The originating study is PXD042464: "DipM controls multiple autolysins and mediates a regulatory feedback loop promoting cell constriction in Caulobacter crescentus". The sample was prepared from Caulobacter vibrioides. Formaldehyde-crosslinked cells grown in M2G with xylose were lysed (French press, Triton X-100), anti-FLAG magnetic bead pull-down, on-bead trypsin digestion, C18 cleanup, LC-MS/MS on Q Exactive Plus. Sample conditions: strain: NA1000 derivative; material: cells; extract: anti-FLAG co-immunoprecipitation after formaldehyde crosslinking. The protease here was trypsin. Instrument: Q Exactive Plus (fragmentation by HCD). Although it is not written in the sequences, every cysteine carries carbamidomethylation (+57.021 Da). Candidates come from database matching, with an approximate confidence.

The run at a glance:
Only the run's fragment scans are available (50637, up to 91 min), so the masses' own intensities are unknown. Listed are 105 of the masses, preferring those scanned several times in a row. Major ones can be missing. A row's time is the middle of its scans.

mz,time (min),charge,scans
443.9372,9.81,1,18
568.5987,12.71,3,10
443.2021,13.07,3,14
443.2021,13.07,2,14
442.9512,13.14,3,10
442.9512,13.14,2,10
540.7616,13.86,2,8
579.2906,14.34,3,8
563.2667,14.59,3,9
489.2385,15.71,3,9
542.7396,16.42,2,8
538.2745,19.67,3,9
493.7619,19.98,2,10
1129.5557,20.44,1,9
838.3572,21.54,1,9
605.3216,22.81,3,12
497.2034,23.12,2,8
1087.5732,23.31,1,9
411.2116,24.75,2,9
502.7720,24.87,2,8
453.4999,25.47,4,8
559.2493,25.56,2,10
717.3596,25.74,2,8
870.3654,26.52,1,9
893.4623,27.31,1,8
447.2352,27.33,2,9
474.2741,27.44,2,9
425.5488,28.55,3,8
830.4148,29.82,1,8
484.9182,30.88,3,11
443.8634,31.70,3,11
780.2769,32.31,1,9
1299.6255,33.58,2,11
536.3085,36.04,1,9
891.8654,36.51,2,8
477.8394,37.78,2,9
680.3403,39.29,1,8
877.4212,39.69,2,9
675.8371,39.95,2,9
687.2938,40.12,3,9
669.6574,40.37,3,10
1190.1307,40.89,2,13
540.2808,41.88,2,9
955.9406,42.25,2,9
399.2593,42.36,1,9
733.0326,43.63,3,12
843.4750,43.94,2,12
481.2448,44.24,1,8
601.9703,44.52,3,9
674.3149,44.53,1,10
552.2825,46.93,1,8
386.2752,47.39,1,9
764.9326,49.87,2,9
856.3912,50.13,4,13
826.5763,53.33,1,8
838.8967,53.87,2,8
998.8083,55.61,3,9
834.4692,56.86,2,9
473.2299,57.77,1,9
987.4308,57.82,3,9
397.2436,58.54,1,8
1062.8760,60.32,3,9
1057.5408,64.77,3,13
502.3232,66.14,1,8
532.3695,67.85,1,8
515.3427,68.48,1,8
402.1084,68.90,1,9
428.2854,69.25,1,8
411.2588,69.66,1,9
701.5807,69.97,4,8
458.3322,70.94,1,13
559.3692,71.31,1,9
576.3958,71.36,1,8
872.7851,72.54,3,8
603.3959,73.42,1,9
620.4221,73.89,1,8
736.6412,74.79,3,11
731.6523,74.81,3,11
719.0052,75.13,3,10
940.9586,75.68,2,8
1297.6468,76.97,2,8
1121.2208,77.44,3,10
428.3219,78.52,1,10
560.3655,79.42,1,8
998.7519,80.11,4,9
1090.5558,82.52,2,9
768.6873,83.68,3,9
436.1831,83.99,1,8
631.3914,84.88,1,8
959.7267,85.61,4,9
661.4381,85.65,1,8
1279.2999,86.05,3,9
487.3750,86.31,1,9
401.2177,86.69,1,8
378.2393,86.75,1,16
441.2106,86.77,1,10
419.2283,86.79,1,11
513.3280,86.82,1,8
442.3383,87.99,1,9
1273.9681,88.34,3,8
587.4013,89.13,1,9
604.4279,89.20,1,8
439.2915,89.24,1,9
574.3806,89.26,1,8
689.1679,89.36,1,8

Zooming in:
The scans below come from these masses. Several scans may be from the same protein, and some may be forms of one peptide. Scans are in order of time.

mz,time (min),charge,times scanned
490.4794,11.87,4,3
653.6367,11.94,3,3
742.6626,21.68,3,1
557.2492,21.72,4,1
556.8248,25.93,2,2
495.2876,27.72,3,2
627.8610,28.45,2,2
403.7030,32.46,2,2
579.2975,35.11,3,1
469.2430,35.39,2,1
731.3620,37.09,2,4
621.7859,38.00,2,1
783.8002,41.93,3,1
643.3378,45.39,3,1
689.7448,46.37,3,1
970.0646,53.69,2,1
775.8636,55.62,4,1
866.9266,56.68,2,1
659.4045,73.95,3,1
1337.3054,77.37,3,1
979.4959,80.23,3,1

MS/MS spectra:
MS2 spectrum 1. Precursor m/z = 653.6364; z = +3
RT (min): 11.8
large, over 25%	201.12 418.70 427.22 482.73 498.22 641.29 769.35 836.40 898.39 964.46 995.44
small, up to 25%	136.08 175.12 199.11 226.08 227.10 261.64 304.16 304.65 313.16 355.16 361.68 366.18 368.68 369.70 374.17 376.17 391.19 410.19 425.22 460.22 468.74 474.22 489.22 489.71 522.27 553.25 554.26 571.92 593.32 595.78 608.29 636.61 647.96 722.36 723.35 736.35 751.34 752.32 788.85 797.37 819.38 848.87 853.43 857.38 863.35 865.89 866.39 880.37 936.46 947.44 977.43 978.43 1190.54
Peptide call: DLHRAENQPEQSYSER (confidence 99%)
Source protein: CarD-family transcriptional regulator (CCNA_00690, A0A0H3C7K7)
Fragment assignments: imm Y at 136.08 | y1+ at 175.12 | int. PE-CO at 199.11 | a2+ at 201.12 | int. PE at 227.10 | b4++ at 261.64 | y2+ at 304.16 | int. QPE at 355.16 | b6++ at 361.68 | b3+ at 366.18 | y3-NH3+ at 374.17 | y6-H2O++ at 376.17 | y3+ at 391.19 | b7-NH3++ at 410.19 | b7++ at 418.70 | b8-NH3++ at 474.22 | b8++ at 482.73 | y8-H2O++ at 489.22 | y8-NH3++ at 489.71 | y8++ at 498.22 | b4+ at 522.27 | y9-H2O++ at 553.25 | y4+ at 554.26 | b5+ at 593.32 | b10++ at 595.78 | y5+ at 641.29 | precursor-NH3+++ at 647.96 | b6+ at 722.36 | y6-H2O+ at 751.34 | y6-NH3+ at 752.32 | y6+ at 769.35 | y13-NH3++ at 788.85 | y13++ at 797.37 | b7-NH3+ at 819.38 | b7+ at 836.40 | y14-NH3++ at 857.38 | y14++ at 865.89 | y14++ 13C at 866.39 | y7-H2O+ at 880.37 | y7+ at 898.39 | a8+ at 936.46 | b8-NH3+ at 947.44 | b8+ at 964.46 | y8-H2O+ at 977.43 | y8+ at 995.44

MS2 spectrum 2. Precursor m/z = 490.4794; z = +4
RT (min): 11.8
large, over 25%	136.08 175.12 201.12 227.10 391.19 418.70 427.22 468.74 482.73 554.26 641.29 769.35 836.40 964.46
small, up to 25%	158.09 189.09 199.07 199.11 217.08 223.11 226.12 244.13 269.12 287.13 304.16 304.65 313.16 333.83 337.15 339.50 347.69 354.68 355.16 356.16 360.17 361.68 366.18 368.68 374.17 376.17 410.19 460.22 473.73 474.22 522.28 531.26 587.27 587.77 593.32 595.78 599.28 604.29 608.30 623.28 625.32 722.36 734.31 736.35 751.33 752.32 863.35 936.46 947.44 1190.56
Same neutral mass as scan 1, in a different charge state and at about the same time. The peaks in common include that scan's b8++, b10++, y1+, y2+, y3+, y4+, y5+ and y6+.
Peptide call: DLHRAENQPEQSYSER (confidence 99%)
Source protein: CarD-family transcriptional regulator (CCNA_00690, A0A0H3C7K7)
Fragment assignments: imm Y at 136.08 | y1-NH3+ at 158.09 | y1+ at 175.12 | int. SE-CO at 189.09 | int. SE-H2O at 199.07 | int. PE-CO at 199.11 | a2+ at 201.12 | int. SE at 217.08 | int. QP at 226.12 | int. PE at 227.10 | y2-NH3+ at 287.13 | y2+ at 304.16 | int. QPE-H2O at 337.15 | int. QPE at 355.16 | b6++ at 361.68 | b3+ at 366.18 | y3-NH3+ at 374.17 | y6-H2O++ at 376.17 | y3+ at 391.19 | b7-NH3++ at 410.19 | b7++ at 418.70 | b8-H2O++ at 473.73 | b8-NH3++ at 474.22 | b8++ at 482.73 | b4+ at 522.28 | b9++ at 531.26 | y4+ at 554.26 | b10-NH3++ at 587.27 | b10-NH3++ 13C at 587.77 | b5+ at 593.32 | b10++ at 595.78 | y5-H2O+ at 623.28 | y5+ at 641.29 | b6+ at 722.36 | y6-H2O+ at 751.33 | y6-NH3+ at 752.32 | y6+ at 769.35 | b7+ at 836.40 | a8+ at 936.46 | b8-NH3+ at 947.44 | b8+ at 964.46 | b10+ at 1190.56

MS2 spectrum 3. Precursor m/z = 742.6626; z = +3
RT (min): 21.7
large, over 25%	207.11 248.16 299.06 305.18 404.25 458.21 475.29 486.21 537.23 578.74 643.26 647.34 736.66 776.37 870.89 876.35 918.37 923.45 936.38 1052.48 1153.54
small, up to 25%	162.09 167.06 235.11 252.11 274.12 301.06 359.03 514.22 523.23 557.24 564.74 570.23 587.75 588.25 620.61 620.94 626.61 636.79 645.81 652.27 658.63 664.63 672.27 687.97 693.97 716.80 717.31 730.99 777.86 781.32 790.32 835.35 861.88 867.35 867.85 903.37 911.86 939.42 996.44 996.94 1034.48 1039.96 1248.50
Peptide call: FSGGHADYTHTEFEGDAVGTK (confidence 99%)
Source protein: TonB-dependent receptor (CCNA_00214, A0A0H3C421)
Fragment assignments: a2+ at 207.11 | b2+ at 235.11 | y2+ at 248.16 | int. GGH at 252.11 | b3-H2O+ at 274.12 | y3+ at 305.18 | y4+ at 404.25 | a5+ at 458.21 | y5+ at 475.29 | b5+ at 486.21 | b10++ at 537.23 | b6+ at 557.24 | b11-H2O++ at 578.74 | b11++ at 587.75 | y12-H2O++ at 636.79 | b12-H2O++ at 643.26 | y12++ at 645.81 | y7+ at 647.34 | b12++ at 652.27 | y19+++ at 664.63 | b7+ at 672.27 | b13-H2O++ at 716.80 | b13-H2O++ 13C at 717.31 | precursor-H2O+++ at 736.66 | y8+ at 776.37 | y14++ at 777.86 | b14-H2O++ at 781.32 | b14++ at 790.32 | b8+ at 835.35 | y16-H2O++ at 861.88 | b16-H2O++ at 867.35 | b16-H2O++ 13C at 867.85 | y16++ at 870.89 | b16++ at 876.35 | b17++ at 911.86 | b9-H2O+ at 918.37 | y9+ at 923.45 | b9+ at 936.38 | y17++ at 939.42 | y19++ at 996.44 | y19++ 13C at 996.94 | y10-H2O+ at 1034.48 | y20++ at 1039.96 | y10+ at 1052.48 | y11+ at 1153.54

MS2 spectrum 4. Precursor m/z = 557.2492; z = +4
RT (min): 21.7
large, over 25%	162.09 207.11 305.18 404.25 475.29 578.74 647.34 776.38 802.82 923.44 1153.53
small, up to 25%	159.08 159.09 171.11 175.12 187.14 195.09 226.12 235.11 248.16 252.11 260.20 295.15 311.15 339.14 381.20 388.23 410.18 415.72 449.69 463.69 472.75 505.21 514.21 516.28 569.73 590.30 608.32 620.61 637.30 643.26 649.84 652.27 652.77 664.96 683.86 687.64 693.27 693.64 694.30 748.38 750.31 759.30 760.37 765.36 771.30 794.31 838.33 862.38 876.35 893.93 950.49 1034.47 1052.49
Same neutral mass as scan 3, in a different charge state and at about the same time. Shared peaks include that scan's y3+, y4+, y5+, y7+, y8+, y9+, y10+ and y11+.
Peptide call: FSGGHADYTHTEFEGDAVGTK (confidence 99%)
Source protein: TonB-dependent receptor (CCNA_00214, A0A0H3C421)
Fragment assignments: int. GT at 159.08 | int. AV at 171.11 | int. GH at 195.09 | a2+ at 207.11 | b2+ at 235.11 | y2+ at 248.16 | int. GGH at 252.11 | y3+ at 305.18 | int. SGGH at 339.14 | y4+ at 404.25 | y5+ at 475.29 | b11-H2O++ at 578.74 | b12-H2O++ at 643.26 | y7+ at 647.34 | b12++ at 652.27 | b12++ 13C at 652.77 | y20+++ at 693.64 | y8+ at 776.38 | y16-NH3++ at 862.38 | b16++ at 876.35 | y9+ at 923.44 | y10-H2O+ at 1034.47 | y10+ at 1052.49 | y11+ at 1153.53

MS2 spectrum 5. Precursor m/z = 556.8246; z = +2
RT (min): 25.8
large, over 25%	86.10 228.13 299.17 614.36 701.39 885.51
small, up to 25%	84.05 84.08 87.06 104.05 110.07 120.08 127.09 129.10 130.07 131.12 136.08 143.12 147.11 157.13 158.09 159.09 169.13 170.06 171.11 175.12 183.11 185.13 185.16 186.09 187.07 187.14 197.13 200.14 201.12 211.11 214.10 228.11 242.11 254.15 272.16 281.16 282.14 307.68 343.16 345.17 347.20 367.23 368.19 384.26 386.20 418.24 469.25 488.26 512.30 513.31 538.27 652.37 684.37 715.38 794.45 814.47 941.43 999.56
Peptide call: INAISPVAATR (confidence 99%)
Source protein: Short-chain alcohol dehydrogenase (CCNA_02178, A0A0H3C9R0)
Fragment assignments: imm L/I at 86.10 | imm N at 87.06 | int. VA-CO at 143.12 | int. AI-CO at 157.13 | y1-NH3+ at 158.09 | int. PV-CO at 169.13 | int. VA at 171.11 | y1+ at 175.12 | int. IS-H2O at 183.11 | int. AI at 185.13 | int. NA at 186.09 | int. PV at 197.13 | a2+ at 200.14 | int. IS at 201.12 | b2-NH3+ at 211.11 | b2+ at 228.13 | int. AIS-H2O at 254.15 | int. AIS at 272.16 | b3-H2O+ at 281.16 | b3-NH3+ at 282.14 | b3+ at 299.17 | y6++ at 307.68 | y3+ at 347.20 | int. NAIS at 386.20 | y4+ at 418.24 | y6+ at 614.36 | y7-NH3+ at 684.37 | y7+ at 701.39 | y8+ at 814.47 | y9+ at 885.51 | y10+ at 999.56

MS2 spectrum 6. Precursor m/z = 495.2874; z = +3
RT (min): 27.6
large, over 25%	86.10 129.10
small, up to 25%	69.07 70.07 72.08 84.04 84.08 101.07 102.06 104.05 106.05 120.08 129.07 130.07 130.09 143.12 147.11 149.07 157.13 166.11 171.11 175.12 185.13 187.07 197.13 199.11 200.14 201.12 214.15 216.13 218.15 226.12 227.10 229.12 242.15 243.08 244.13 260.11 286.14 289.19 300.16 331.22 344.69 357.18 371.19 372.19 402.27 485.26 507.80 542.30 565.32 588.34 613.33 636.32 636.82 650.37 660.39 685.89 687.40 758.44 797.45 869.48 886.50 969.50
Peptide call: IAGIDKQAVGEIAAK (confidence 99%)
Source protein: Large ribosomal subunit protein uL6 (rplF, B8H4E9)
Fragment assignments: imm V at 72.08 | imm E-H2O at 84.04 | imm K-NH3 at 84.08 | imm L/I at 86.10 | imm Q at 101.07 | imm E at 102.06 | int. AG at 129.07 | y1-H2O+ at 129.10 | y1-NH3+ at 130.09 | int. GI-CO at 143.12 | y1+ at 147.11 | a2+ at 157.13 | int. GI at 171.11 | b2+ at 185.13 | int. GE at 187.07 | y2-H2O+ at 200.14 | y2-NH3+ at 201.12 | a3+ at 214.15 | int. DK-CO at 216.13 | y2+ at 218.15 | int. ID at 229.12 | b3+ at 242.15 | int. DK at 244.13 | int. GID at 286.14 | y3+ at 289.19 | int. GEI at 300.16 | int. AGID at 357.18 | int. GEIA at 371.19 | int. DKQ at 372.19 | y4+ at 402.27 | y10++ at 507.80 | y11++ at 565.32 | y6+ at 588.34 | y13++ at 650.37 | y14++ at 685.89 | y7+ at 687.40 | y8+ at 758.44 | b8+ at 797.45 | y9-NH3+ at 869.48 | y9+ at 886.50

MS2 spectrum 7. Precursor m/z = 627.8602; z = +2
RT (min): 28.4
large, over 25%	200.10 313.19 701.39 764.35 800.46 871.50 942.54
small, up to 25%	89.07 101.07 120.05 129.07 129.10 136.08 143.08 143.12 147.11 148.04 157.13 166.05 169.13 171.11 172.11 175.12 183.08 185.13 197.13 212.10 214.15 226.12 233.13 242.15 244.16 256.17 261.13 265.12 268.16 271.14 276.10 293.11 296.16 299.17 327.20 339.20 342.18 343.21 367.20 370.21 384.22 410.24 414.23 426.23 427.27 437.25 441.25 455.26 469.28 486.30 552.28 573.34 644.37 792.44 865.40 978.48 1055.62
Peptide call: unassigned

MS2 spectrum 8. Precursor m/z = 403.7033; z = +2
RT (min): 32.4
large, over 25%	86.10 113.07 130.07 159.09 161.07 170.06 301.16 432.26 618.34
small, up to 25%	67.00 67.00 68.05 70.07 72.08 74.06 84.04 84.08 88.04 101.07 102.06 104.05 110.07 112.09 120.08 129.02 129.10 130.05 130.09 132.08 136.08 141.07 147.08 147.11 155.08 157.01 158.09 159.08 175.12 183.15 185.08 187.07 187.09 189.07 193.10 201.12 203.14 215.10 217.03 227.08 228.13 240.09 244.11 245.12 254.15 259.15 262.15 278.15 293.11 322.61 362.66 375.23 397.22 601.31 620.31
Peptide call: GMWGLSR (confidence 99%)
Source protein: Large ribosomal subunit protein uL6 (rplF, B8H4E9)
Fragment assignments: imm L/I at 86.10 | imm M at 104.05 | imm R-NH3 at 112.09 | y1-NH3+ at 158.09 | imm W at 159.09 | a2+ at 161.07 | y1+ at 175.12 | b2+ at 189.07 | int. LS at 201.12 | int. WG at 244.11 | y2-NH3+ at 245.12 | y2+ at 262.15 | y5-NH3++ at 301.16 | y3+ at 375.23 | y4+ at 432.26 | y5-NH3+ at 601.31 | y5+ at 618.34

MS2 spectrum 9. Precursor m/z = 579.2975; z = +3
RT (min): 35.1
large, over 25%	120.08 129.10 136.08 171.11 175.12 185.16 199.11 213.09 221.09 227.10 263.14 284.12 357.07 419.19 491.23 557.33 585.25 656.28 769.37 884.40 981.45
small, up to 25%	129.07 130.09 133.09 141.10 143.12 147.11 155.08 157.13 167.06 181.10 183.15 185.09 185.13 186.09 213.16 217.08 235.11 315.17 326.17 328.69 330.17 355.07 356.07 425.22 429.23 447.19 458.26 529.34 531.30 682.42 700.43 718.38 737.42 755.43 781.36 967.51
Peptide call: KSELVPTPDLACSYR (confidence 90%)
Source protein: Uncharacterized protein (CCNA_00909, A0A0H3C5W3)
Fragment assignments: imm Y at 136.08 | int. LA-CO at 157.13 | y1+ at 175.12 | int. PD-CO at 185.09 | int. LA at 185.13 | int. LV-CO at 185.16 | b2-NH3+ at 199.11 | int. PD at 213.09 | int. LV at 213.16 | int. SE at 217.08 | y4-H2O++ at 284.12 | int. PDL at 326.17 | int. SEL at 330.17 | y3+ at 425.22 | int. SELV at 429.23 | b4+ at 458.26 | y8++ at 491.23 | a5+ at 529.34 | b5+ at 557.33 | y4+ at 585.25 | y5+ at 656.28 | b7-H2O+ at 737.42 | b7+ at 755.43 | y6+ at 769.37 | y7+ at 884.40 | b9+ at 967.51 | y8+ at 981.45

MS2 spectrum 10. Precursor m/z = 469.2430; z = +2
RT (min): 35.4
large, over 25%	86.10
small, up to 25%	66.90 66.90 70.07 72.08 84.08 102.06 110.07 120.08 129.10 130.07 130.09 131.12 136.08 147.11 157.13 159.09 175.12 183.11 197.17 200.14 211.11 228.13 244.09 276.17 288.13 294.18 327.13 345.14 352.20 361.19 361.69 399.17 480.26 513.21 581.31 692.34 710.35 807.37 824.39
Peptide call: LNETWFK (confidence 99%)
Source protein: Cytochrome c oxidase subunit 2 (coxB, A0A0H3CF54)
Fragment assignments: imm K-NH3 at 84.08 | imm L/I at 86.10 | imm E at 102.06 | imm F at 120.08 | y1-H2O+ at 129.10 | y1-NH3+ at 130.09 | y1+ at 147.11 | imm W at 159.09 | a2+ at 200.14 | b2-NH3+ at 211.11 | b2+ at 228.13 | int. NE at 244.09 | y2-H2O+ at 276.17 | int. TW at 288.13 | y2+ at 294.18 | int. NET-H2O at 327.13 | int. NET at 345.14 | y3+ at 480.26 | y4+ at 581.31 | y5-H2O+ at 692.34 | y5+ at 710.35 | y6-NH3+ at 807.37 | y6+ at 824.39

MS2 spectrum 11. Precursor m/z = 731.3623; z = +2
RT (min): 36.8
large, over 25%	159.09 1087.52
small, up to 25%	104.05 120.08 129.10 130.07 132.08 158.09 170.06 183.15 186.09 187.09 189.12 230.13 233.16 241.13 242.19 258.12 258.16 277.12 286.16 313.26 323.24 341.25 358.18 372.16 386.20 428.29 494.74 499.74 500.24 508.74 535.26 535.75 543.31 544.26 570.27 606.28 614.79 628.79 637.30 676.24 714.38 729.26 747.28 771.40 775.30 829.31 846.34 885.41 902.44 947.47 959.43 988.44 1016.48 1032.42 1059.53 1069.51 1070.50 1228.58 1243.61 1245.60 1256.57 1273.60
Peptide call: SDGSLIPSSSVGNNK (confidence 25%) or none of these (confidence 75%)
Source protein: Succinyl-CoA:coenzyme A transferase (CCNA_03840, A0A0H3CG62), if the peptide is right
Fragment assignments: y1-H2O+ at 129.10 | y3-NH3+ at 358.18 | a12+ at 1059.53 | b12-H2O+ at 1069.51 | b12+ at 1087.52

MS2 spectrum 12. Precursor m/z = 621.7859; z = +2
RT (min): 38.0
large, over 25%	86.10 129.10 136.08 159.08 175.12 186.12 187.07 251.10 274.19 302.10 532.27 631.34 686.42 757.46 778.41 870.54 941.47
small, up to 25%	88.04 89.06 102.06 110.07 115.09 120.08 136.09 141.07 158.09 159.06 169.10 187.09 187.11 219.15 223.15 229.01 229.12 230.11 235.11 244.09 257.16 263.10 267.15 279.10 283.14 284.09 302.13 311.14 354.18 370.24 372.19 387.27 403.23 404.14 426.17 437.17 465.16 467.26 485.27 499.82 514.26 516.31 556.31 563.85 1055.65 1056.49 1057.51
Peptide call: DADYFVEEVR (confidence 99%)
Source protein: Penicillin-binding protein 1A (pbpY, A0A0H3C958)
Fragment assignments: a1+ at 88.04 | imm E at 102.06 | imm F at 120.08 | imm Y at 136.08 | y1-NH3+ at 158.09 | a2+ at 159.08 | y1+ at 175.12 | b2+ at 187.07 | int. VE at 229.12 | int. DY-CO at 251.10 | y2-NH3+ at 257.16 | y2+ at 274.19 | int. DY at 279.10 | int. YF-CO at 283.14 | b3-H2O+ at 284.09 | b3+ at 302.10 | int. YF at 311.14 | y3+ at 403.23 | int. DYF at 426.17 | a4+ at 437.17 | b4+ at 465.16 | y4-H2O+ at 514.26 | y4+ at 532.27 | y5+ at 631.34 | y6+ at 778.41 | y7+ at 941.47 | y8+ at 1056.49
Another precursor seems to contribute: DAGKIAGLEVLR/2 at m/z 621.36, with b3+ at 244.09 | b4+ at 372.19 | y3+ at 387.27 | b5+ at 485.27 | y4+ at 516.31 | b6+ at 556.31 | y6+ at 686.42 | y7+ at 757.46 | y8+ at 870.54 | y10+ at 1055.65

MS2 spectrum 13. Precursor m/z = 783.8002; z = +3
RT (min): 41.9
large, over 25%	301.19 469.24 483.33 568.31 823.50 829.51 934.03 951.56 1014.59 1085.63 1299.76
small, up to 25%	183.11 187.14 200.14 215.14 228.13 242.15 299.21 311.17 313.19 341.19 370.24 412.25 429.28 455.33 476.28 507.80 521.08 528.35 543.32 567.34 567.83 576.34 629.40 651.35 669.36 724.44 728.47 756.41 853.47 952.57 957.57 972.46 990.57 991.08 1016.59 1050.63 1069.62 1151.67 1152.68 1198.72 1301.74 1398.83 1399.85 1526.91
Peptide call: KAVAIPSGVQVTLAGQTVTVKGPK (confidence 99%)
Source protein: Large ribosomal subunit protein uL6 (rplF, B8H4E9)
Fragment assignments: b2-NH3+ at 183.11 | int. TL-CO at 187.14 | b2+ at 200.14 | int. TL at 215.14 | int. VQ at 228.13 | int. AVA at 242.15 | b3+ at 299.21 | y3+ at 301.19 | b4+ at 370.24 | b9++ at 412.25 | y4+ at 429.28 | a5+ at 455.33 | int. PSGVQ at 469.24 | b10++ at 476.28 | b5+ at 483.33 | y10++ at 507.80 | y5+ at 528.35 | y11++ at 543.32 | b12-H2O++ at 567.34 | b12-NH3++ at 567.83 | int. PSGVQV at 568.31 | b12++ at 576.34 | y6+ at 629.40 | b8+ at 724.44 | y7+ at 728.47 | b9+ at 823.50 | y8+ at 829.51 | y19++ at 934.03 | b10+ at 951.56 | y9+ at 957.57 | y20++ at 990.57 | y20++ 13C at 991.08 | y10+ at 1014.59 | b21-NH3++ at 1016.59 | b11+ at 1050.63 | y11+ at 1085.63 | b12+ at 1151.67 | b12+ 13C at 1152.68 | y12+ at 1198.72 | y13+ at 1299.76 | y14+ at 1398.83 | y15+ at 1526.91

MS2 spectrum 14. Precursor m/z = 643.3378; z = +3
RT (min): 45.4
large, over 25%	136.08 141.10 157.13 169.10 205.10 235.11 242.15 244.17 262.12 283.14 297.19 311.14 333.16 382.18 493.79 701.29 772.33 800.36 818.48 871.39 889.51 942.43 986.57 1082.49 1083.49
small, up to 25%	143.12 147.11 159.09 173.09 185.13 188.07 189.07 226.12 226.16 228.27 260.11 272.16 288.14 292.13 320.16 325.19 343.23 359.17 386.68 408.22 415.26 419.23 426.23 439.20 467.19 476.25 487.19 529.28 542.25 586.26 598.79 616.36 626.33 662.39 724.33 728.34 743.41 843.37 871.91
Peptide call: FSHDVDVAAPAGVTFAVPK (confidence 99%)
Source protein: Large ribosomal subunit protein uL6 (rplF, B8H4E9)
Fragment assignments: y1+ at 147.11 | int. PAG at 226.12 | y2-H2O+ at 226.16 | b2+ at 235.11 | int. VAA at 242.15 | y2+ at 244.17 | int. TFA at 320.16 | int. PAGV at 325.19 | y3+ at 343.23 | int. VTFA at 419.23 | int. PAGVT at 426.23 | int. HDVD at 467.19 | b4+ at 487.19 | y10++ at 493.79 | b5+ at 586.26 | y6+ at 662.39 | b6+ at 701.29 | b7+ at 800.36 | y8+ at 818.48 | b8+ at 871.39 | y9+ at 889.51 | b9+ at 942.43 | y10+ at 986.57

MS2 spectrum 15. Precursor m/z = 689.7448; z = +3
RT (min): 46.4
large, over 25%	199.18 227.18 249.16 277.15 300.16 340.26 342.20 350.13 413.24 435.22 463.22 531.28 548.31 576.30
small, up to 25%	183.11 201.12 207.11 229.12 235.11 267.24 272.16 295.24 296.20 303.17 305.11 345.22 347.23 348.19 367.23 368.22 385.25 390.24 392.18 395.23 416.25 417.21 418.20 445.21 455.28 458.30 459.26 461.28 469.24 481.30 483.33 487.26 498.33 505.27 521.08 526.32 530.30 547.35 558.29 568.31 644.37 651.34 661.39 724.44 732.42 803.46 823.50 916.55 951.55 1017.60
Compared with scan 13, this peptide measures about 282.17 Da lighter. Shared peaks include that scan's b5+, b8+, b9+ and b10+. Shifted by that mass: scan 13's y6+ to 347.23 (y3+ here), y8+ to 547.35 (y5+ here), y10+ to 732.42 (y7+ here), y11+ to 803.46 (y8+ here), y12+ to 916.55 (y9+ here).
Peptide call: KAVAIPSGVQVTLAGQTVTVK (confidence 90%)
Source protein: Large ribosomal subunit protein uL6 (rplF, B8H4E9)
Fragment assignments: b2-NH3+ at 183.11 | y3+ at 347.23 | b5+ at 483.33 | y5+ at 547.35 | b8+ at 724.44 | y7+ at 732.42 | y8+ at 803.46 | b9+ at 823.50 | y9+ at 916.55 | b10+ at 951.55 | y10+ at 1017.60

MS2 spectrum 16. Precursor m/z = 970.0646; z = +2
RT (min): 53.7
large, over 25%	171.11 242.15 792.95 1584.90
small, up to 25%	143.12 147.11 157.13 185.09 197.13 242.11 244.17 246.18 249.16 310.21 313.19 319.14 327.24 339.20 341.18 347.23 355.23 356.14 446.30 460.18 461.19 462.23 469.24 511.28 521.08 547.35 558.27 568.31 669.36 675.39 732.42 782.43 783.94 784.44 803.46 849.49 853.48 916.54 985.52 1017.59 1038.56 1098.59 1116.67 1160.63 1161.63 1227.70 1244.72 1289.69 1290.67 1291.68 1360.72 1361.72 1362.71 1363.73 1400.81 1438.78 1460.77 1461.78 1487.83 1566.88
Compared with scan 15, the neutral mass is about 128.10 Da lighter. The peaks in common include scan 15's y3+, y5+, y7+, y8+, y9+ and y10+. Shifted by that mass: scan 15's b5+ to 355.23 (b4+ here).
Peptide call: AVAIPSGVQVTLAGQTVTVK (confidence 99%)
Source protein: Large ribosomal subunit protein uL6 (rplF, B8H4E9)
Fragment assignments: a2+ at 143.12 | y1+ at 147.11 | b2+ at 171.11 | int. PS at 185.09 | int. PSG at 242.11 | b3+ at 242.15 | y2+ at 246.18 | a4+ at 327.24 | int. PSGV at 341.18 | y3+ at 347.23 | b4+ at 355.23 | y4+ at 446.30 | int. PSGVQ at 469.24 | y5+ at 547.35 | int. PSGVQV at 568.31 | y7+ at 732.42 | y16-H2O++ at 783.94 | y16-NH3++ at 784.44 | y16++ at 792.95 | y8+ at 803.46 | y17++ at 849.49 | y9+ at 916.54 | y10+ at 1017.59 | y11+ at 1116.67 | y12-NH3+ at 1227.70 | y12+ at 1244.72 | y14+ at 1400.81 | y15+ at 1487.83 | y16-H2O+ at 1566.88 | y16+ at 1584.90

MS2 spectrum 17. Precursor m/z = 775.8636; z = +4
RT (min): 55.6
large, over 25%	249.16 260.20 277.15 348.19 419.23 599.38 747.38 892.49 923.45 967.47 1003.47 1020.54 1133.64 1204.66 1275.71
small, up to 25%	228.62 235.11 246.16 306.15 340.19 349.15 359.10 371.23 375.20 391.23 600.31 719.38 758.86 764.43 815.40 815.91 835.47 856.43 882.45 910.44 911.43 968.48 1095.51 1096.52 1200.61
Peptide call: ADRTGVFYGQCSELCGVDHAFMPIEIK (confidence 90%)
Source protein: Cytochrome c oxidase subunit 2 (coxB, A0A0H3CF54)
Fragment assignments: y2+ at 260.20 | int. PIE at 340.19 | int. YGQ at 349.15 | y3-H2O+ at 371.23 | y5+ at 599.38 | b6+ at 600.31 | a7+ at 719.38 | b7+ at 747.38 | y13++ at 758.86 | y14++ at 815.40 | a8+ at 882.45 | b8+ at 910.44 | y16++ at 923.45 | b9+ at 967.47 | y17++ at 1003.47 | b10+ at 1095.51 | y10+ at 1200.61

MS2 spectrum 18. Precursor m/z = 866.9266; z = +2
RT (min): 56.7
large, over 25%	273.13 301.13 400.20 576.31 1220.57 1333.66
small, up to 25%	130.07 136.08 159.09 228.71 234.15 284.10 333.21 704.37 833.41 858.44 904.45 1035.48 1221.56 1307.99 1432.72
Peptide call: NWVLGQMAEQGWVSK (confidence 99%)
Source protein: Penicillin-binding protein 1A (pbpY, A0A0H3C958)
Fragment assignments: imm W at 159.09 | y2+ at 234.15 | a2+ at 273.13 | b2-NH3+ at 284.10 | b2+ at 301.13 | y3+ at 333.21 | b3+ at 400.20 | y5+ at 576.31 | y6+ at 704.37 | y7+ at 833.41 | y8+ at 904.45 | y9+ at 1035.48 | y11+ at 1220.57 | y12+ at 1333.66 | y13+ at 1432.72

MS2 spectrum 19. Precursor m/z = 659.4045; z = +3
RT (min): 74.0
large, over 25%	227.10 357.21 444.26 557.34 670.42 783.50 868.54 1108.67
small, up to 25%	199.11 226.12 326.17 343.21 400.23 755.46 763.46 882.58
Peptide call: MKITPLAIPEVLLITPAR (confidence 90%)
Source protein: dTDP-4-dehydrorhamnose 3,5-epimerase (CCNA_03748, A0A0H3CD10)
Fragment assignments: int. TP at 199.11 | int. PE at 227.10 | y3+ at 343.21 | y4+ at 444.26 | y5+ at 557.34 | y6+ at 670.42 | b7+ at 755.46 | y7+ at 783.50 | b8+ at 868.54 | y8+ at 882.58 | y10+ at 1108.67

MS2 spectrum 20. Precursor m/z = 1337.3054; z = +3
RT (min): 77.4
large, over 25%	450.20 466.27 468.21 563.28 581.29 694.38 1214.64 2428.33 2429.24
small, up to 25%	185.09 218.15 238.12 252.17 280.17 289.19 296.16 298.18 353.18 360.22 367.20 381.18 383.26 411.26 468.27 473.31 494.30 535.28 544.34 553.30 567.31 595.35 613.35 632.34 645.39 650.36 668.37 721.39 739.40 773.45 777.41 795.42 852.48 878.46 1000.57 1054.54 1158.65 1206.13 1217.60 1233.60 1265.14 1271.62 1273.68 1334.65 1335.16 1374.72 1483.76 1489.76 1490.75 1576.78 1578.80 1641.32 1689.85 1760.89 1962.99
Peptide call: none found

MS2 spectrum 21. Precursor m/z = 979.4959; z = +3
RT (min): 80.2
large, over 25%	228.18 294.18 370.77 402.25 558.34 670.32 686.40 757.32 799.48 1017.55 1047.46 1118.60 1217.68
Peptide call: FAAPGEQVMDPITAYQVTSMLQGVVQR (confidence 90%)
Source protein: Penicillin-binding protein 1A (pbpY, A0A0H3C958)
Fragment assignments: y3+ at 402.25 | y5+ at 558.34 | y6+ at 686.40 | y7+ at 799.48 | y9+ at 1017.55 | y10+ at 1118.60 | y11+ at 1217.68

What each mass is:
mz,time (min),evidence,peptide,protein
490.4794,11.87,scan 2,DLHRAENQPEQSYSER,CarD-family transcriptional regulator (A0A0H3C7K7)
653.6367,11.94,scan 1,DLHRAENQPEQSYSER,CarD-family transcriptional regulator (A0A0H3C7K7)
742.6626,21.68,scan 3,FSGGHADYTHTEFEGDAVGTK,TonB-dependent receptor (A0A0H3C421)
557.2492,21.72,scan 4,FSGGHADYTHTEFEGDAVGTK,TonB-dependent receptor (A0A0H3C421)
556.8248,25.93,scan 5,INAISPVAATR,Short-chain alcohol dehydrogenase (A0A0H3C9R0)
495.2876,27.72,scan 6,IAGIDKQAVGEIAAK,rplF
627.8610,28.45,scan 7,unassigned,-
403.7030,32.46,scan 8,GMWGLSR,rplF
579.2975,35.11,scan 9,KSELVPTPDLACSYR,Uncharacterized protein (A0A0H3C5W3)
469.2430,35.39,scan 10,LNETWFK,coxB
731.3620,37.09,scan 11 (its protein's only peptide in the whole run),SDGSLIPSSSVGNNK (only a guess),"Succinyl-CoA:coenzyme A transferase (A0A0H3CG62), if the peptide is right (rests on one peptide)"
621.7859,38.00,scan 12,DADYFVEEVR,pbpY
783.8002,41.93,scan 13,KAVAIPSGVQVTLAGQTVTVKGPK,rplF
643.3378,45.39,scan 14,FSHDVDVAAPAGVTFAVPK,rplF
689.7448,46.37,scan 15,KAVAIPSGVQVTLAGQTVTVK,rplF
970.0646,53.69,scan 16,AVAIPSGVQVTLAGQTVTVK,rplF
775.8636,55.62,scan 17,ADRTGVFYGQCSELCGVDHAFMPIEIK,coxB
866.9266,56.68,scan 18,NWVLGQMAEQGWVSK,pbpY
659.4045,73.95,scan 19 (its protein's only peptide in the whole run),MKITPLAIPEVLLITPAR,"dTDP-4-dehydrorhamnose 3,5-epimerase (A0A0H3CD10) (rests on one peptide)"
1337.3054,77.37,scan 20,unassigned,-
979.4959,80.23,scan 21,FAAPGEQVMDPITAYQVTSMLQGVVQR,pbpY

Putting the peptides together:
- Scans 6, 8, 13, 14, 15 and 16: 6 peptides of Large ribosomal subunit protein uL6 (rplF, B8H4E9). These scans cover residues 7-30, 63-69, 109-127 and 133-147 of its 177 residues.
- Scans 10 and 17: 2 peptides of Cytochrome c oxidase subunit 2 (coxB, A0A0H3CF54). These scans cover residues 221-254 of its 309 residues.
- Scans 12, 18 and 21: 3 peptides of Penicillin-binding protein 1A (pbpY, A0A0H3C958). These scans cover residues 232-246, 270-279 and 616-642 of its 789 residues.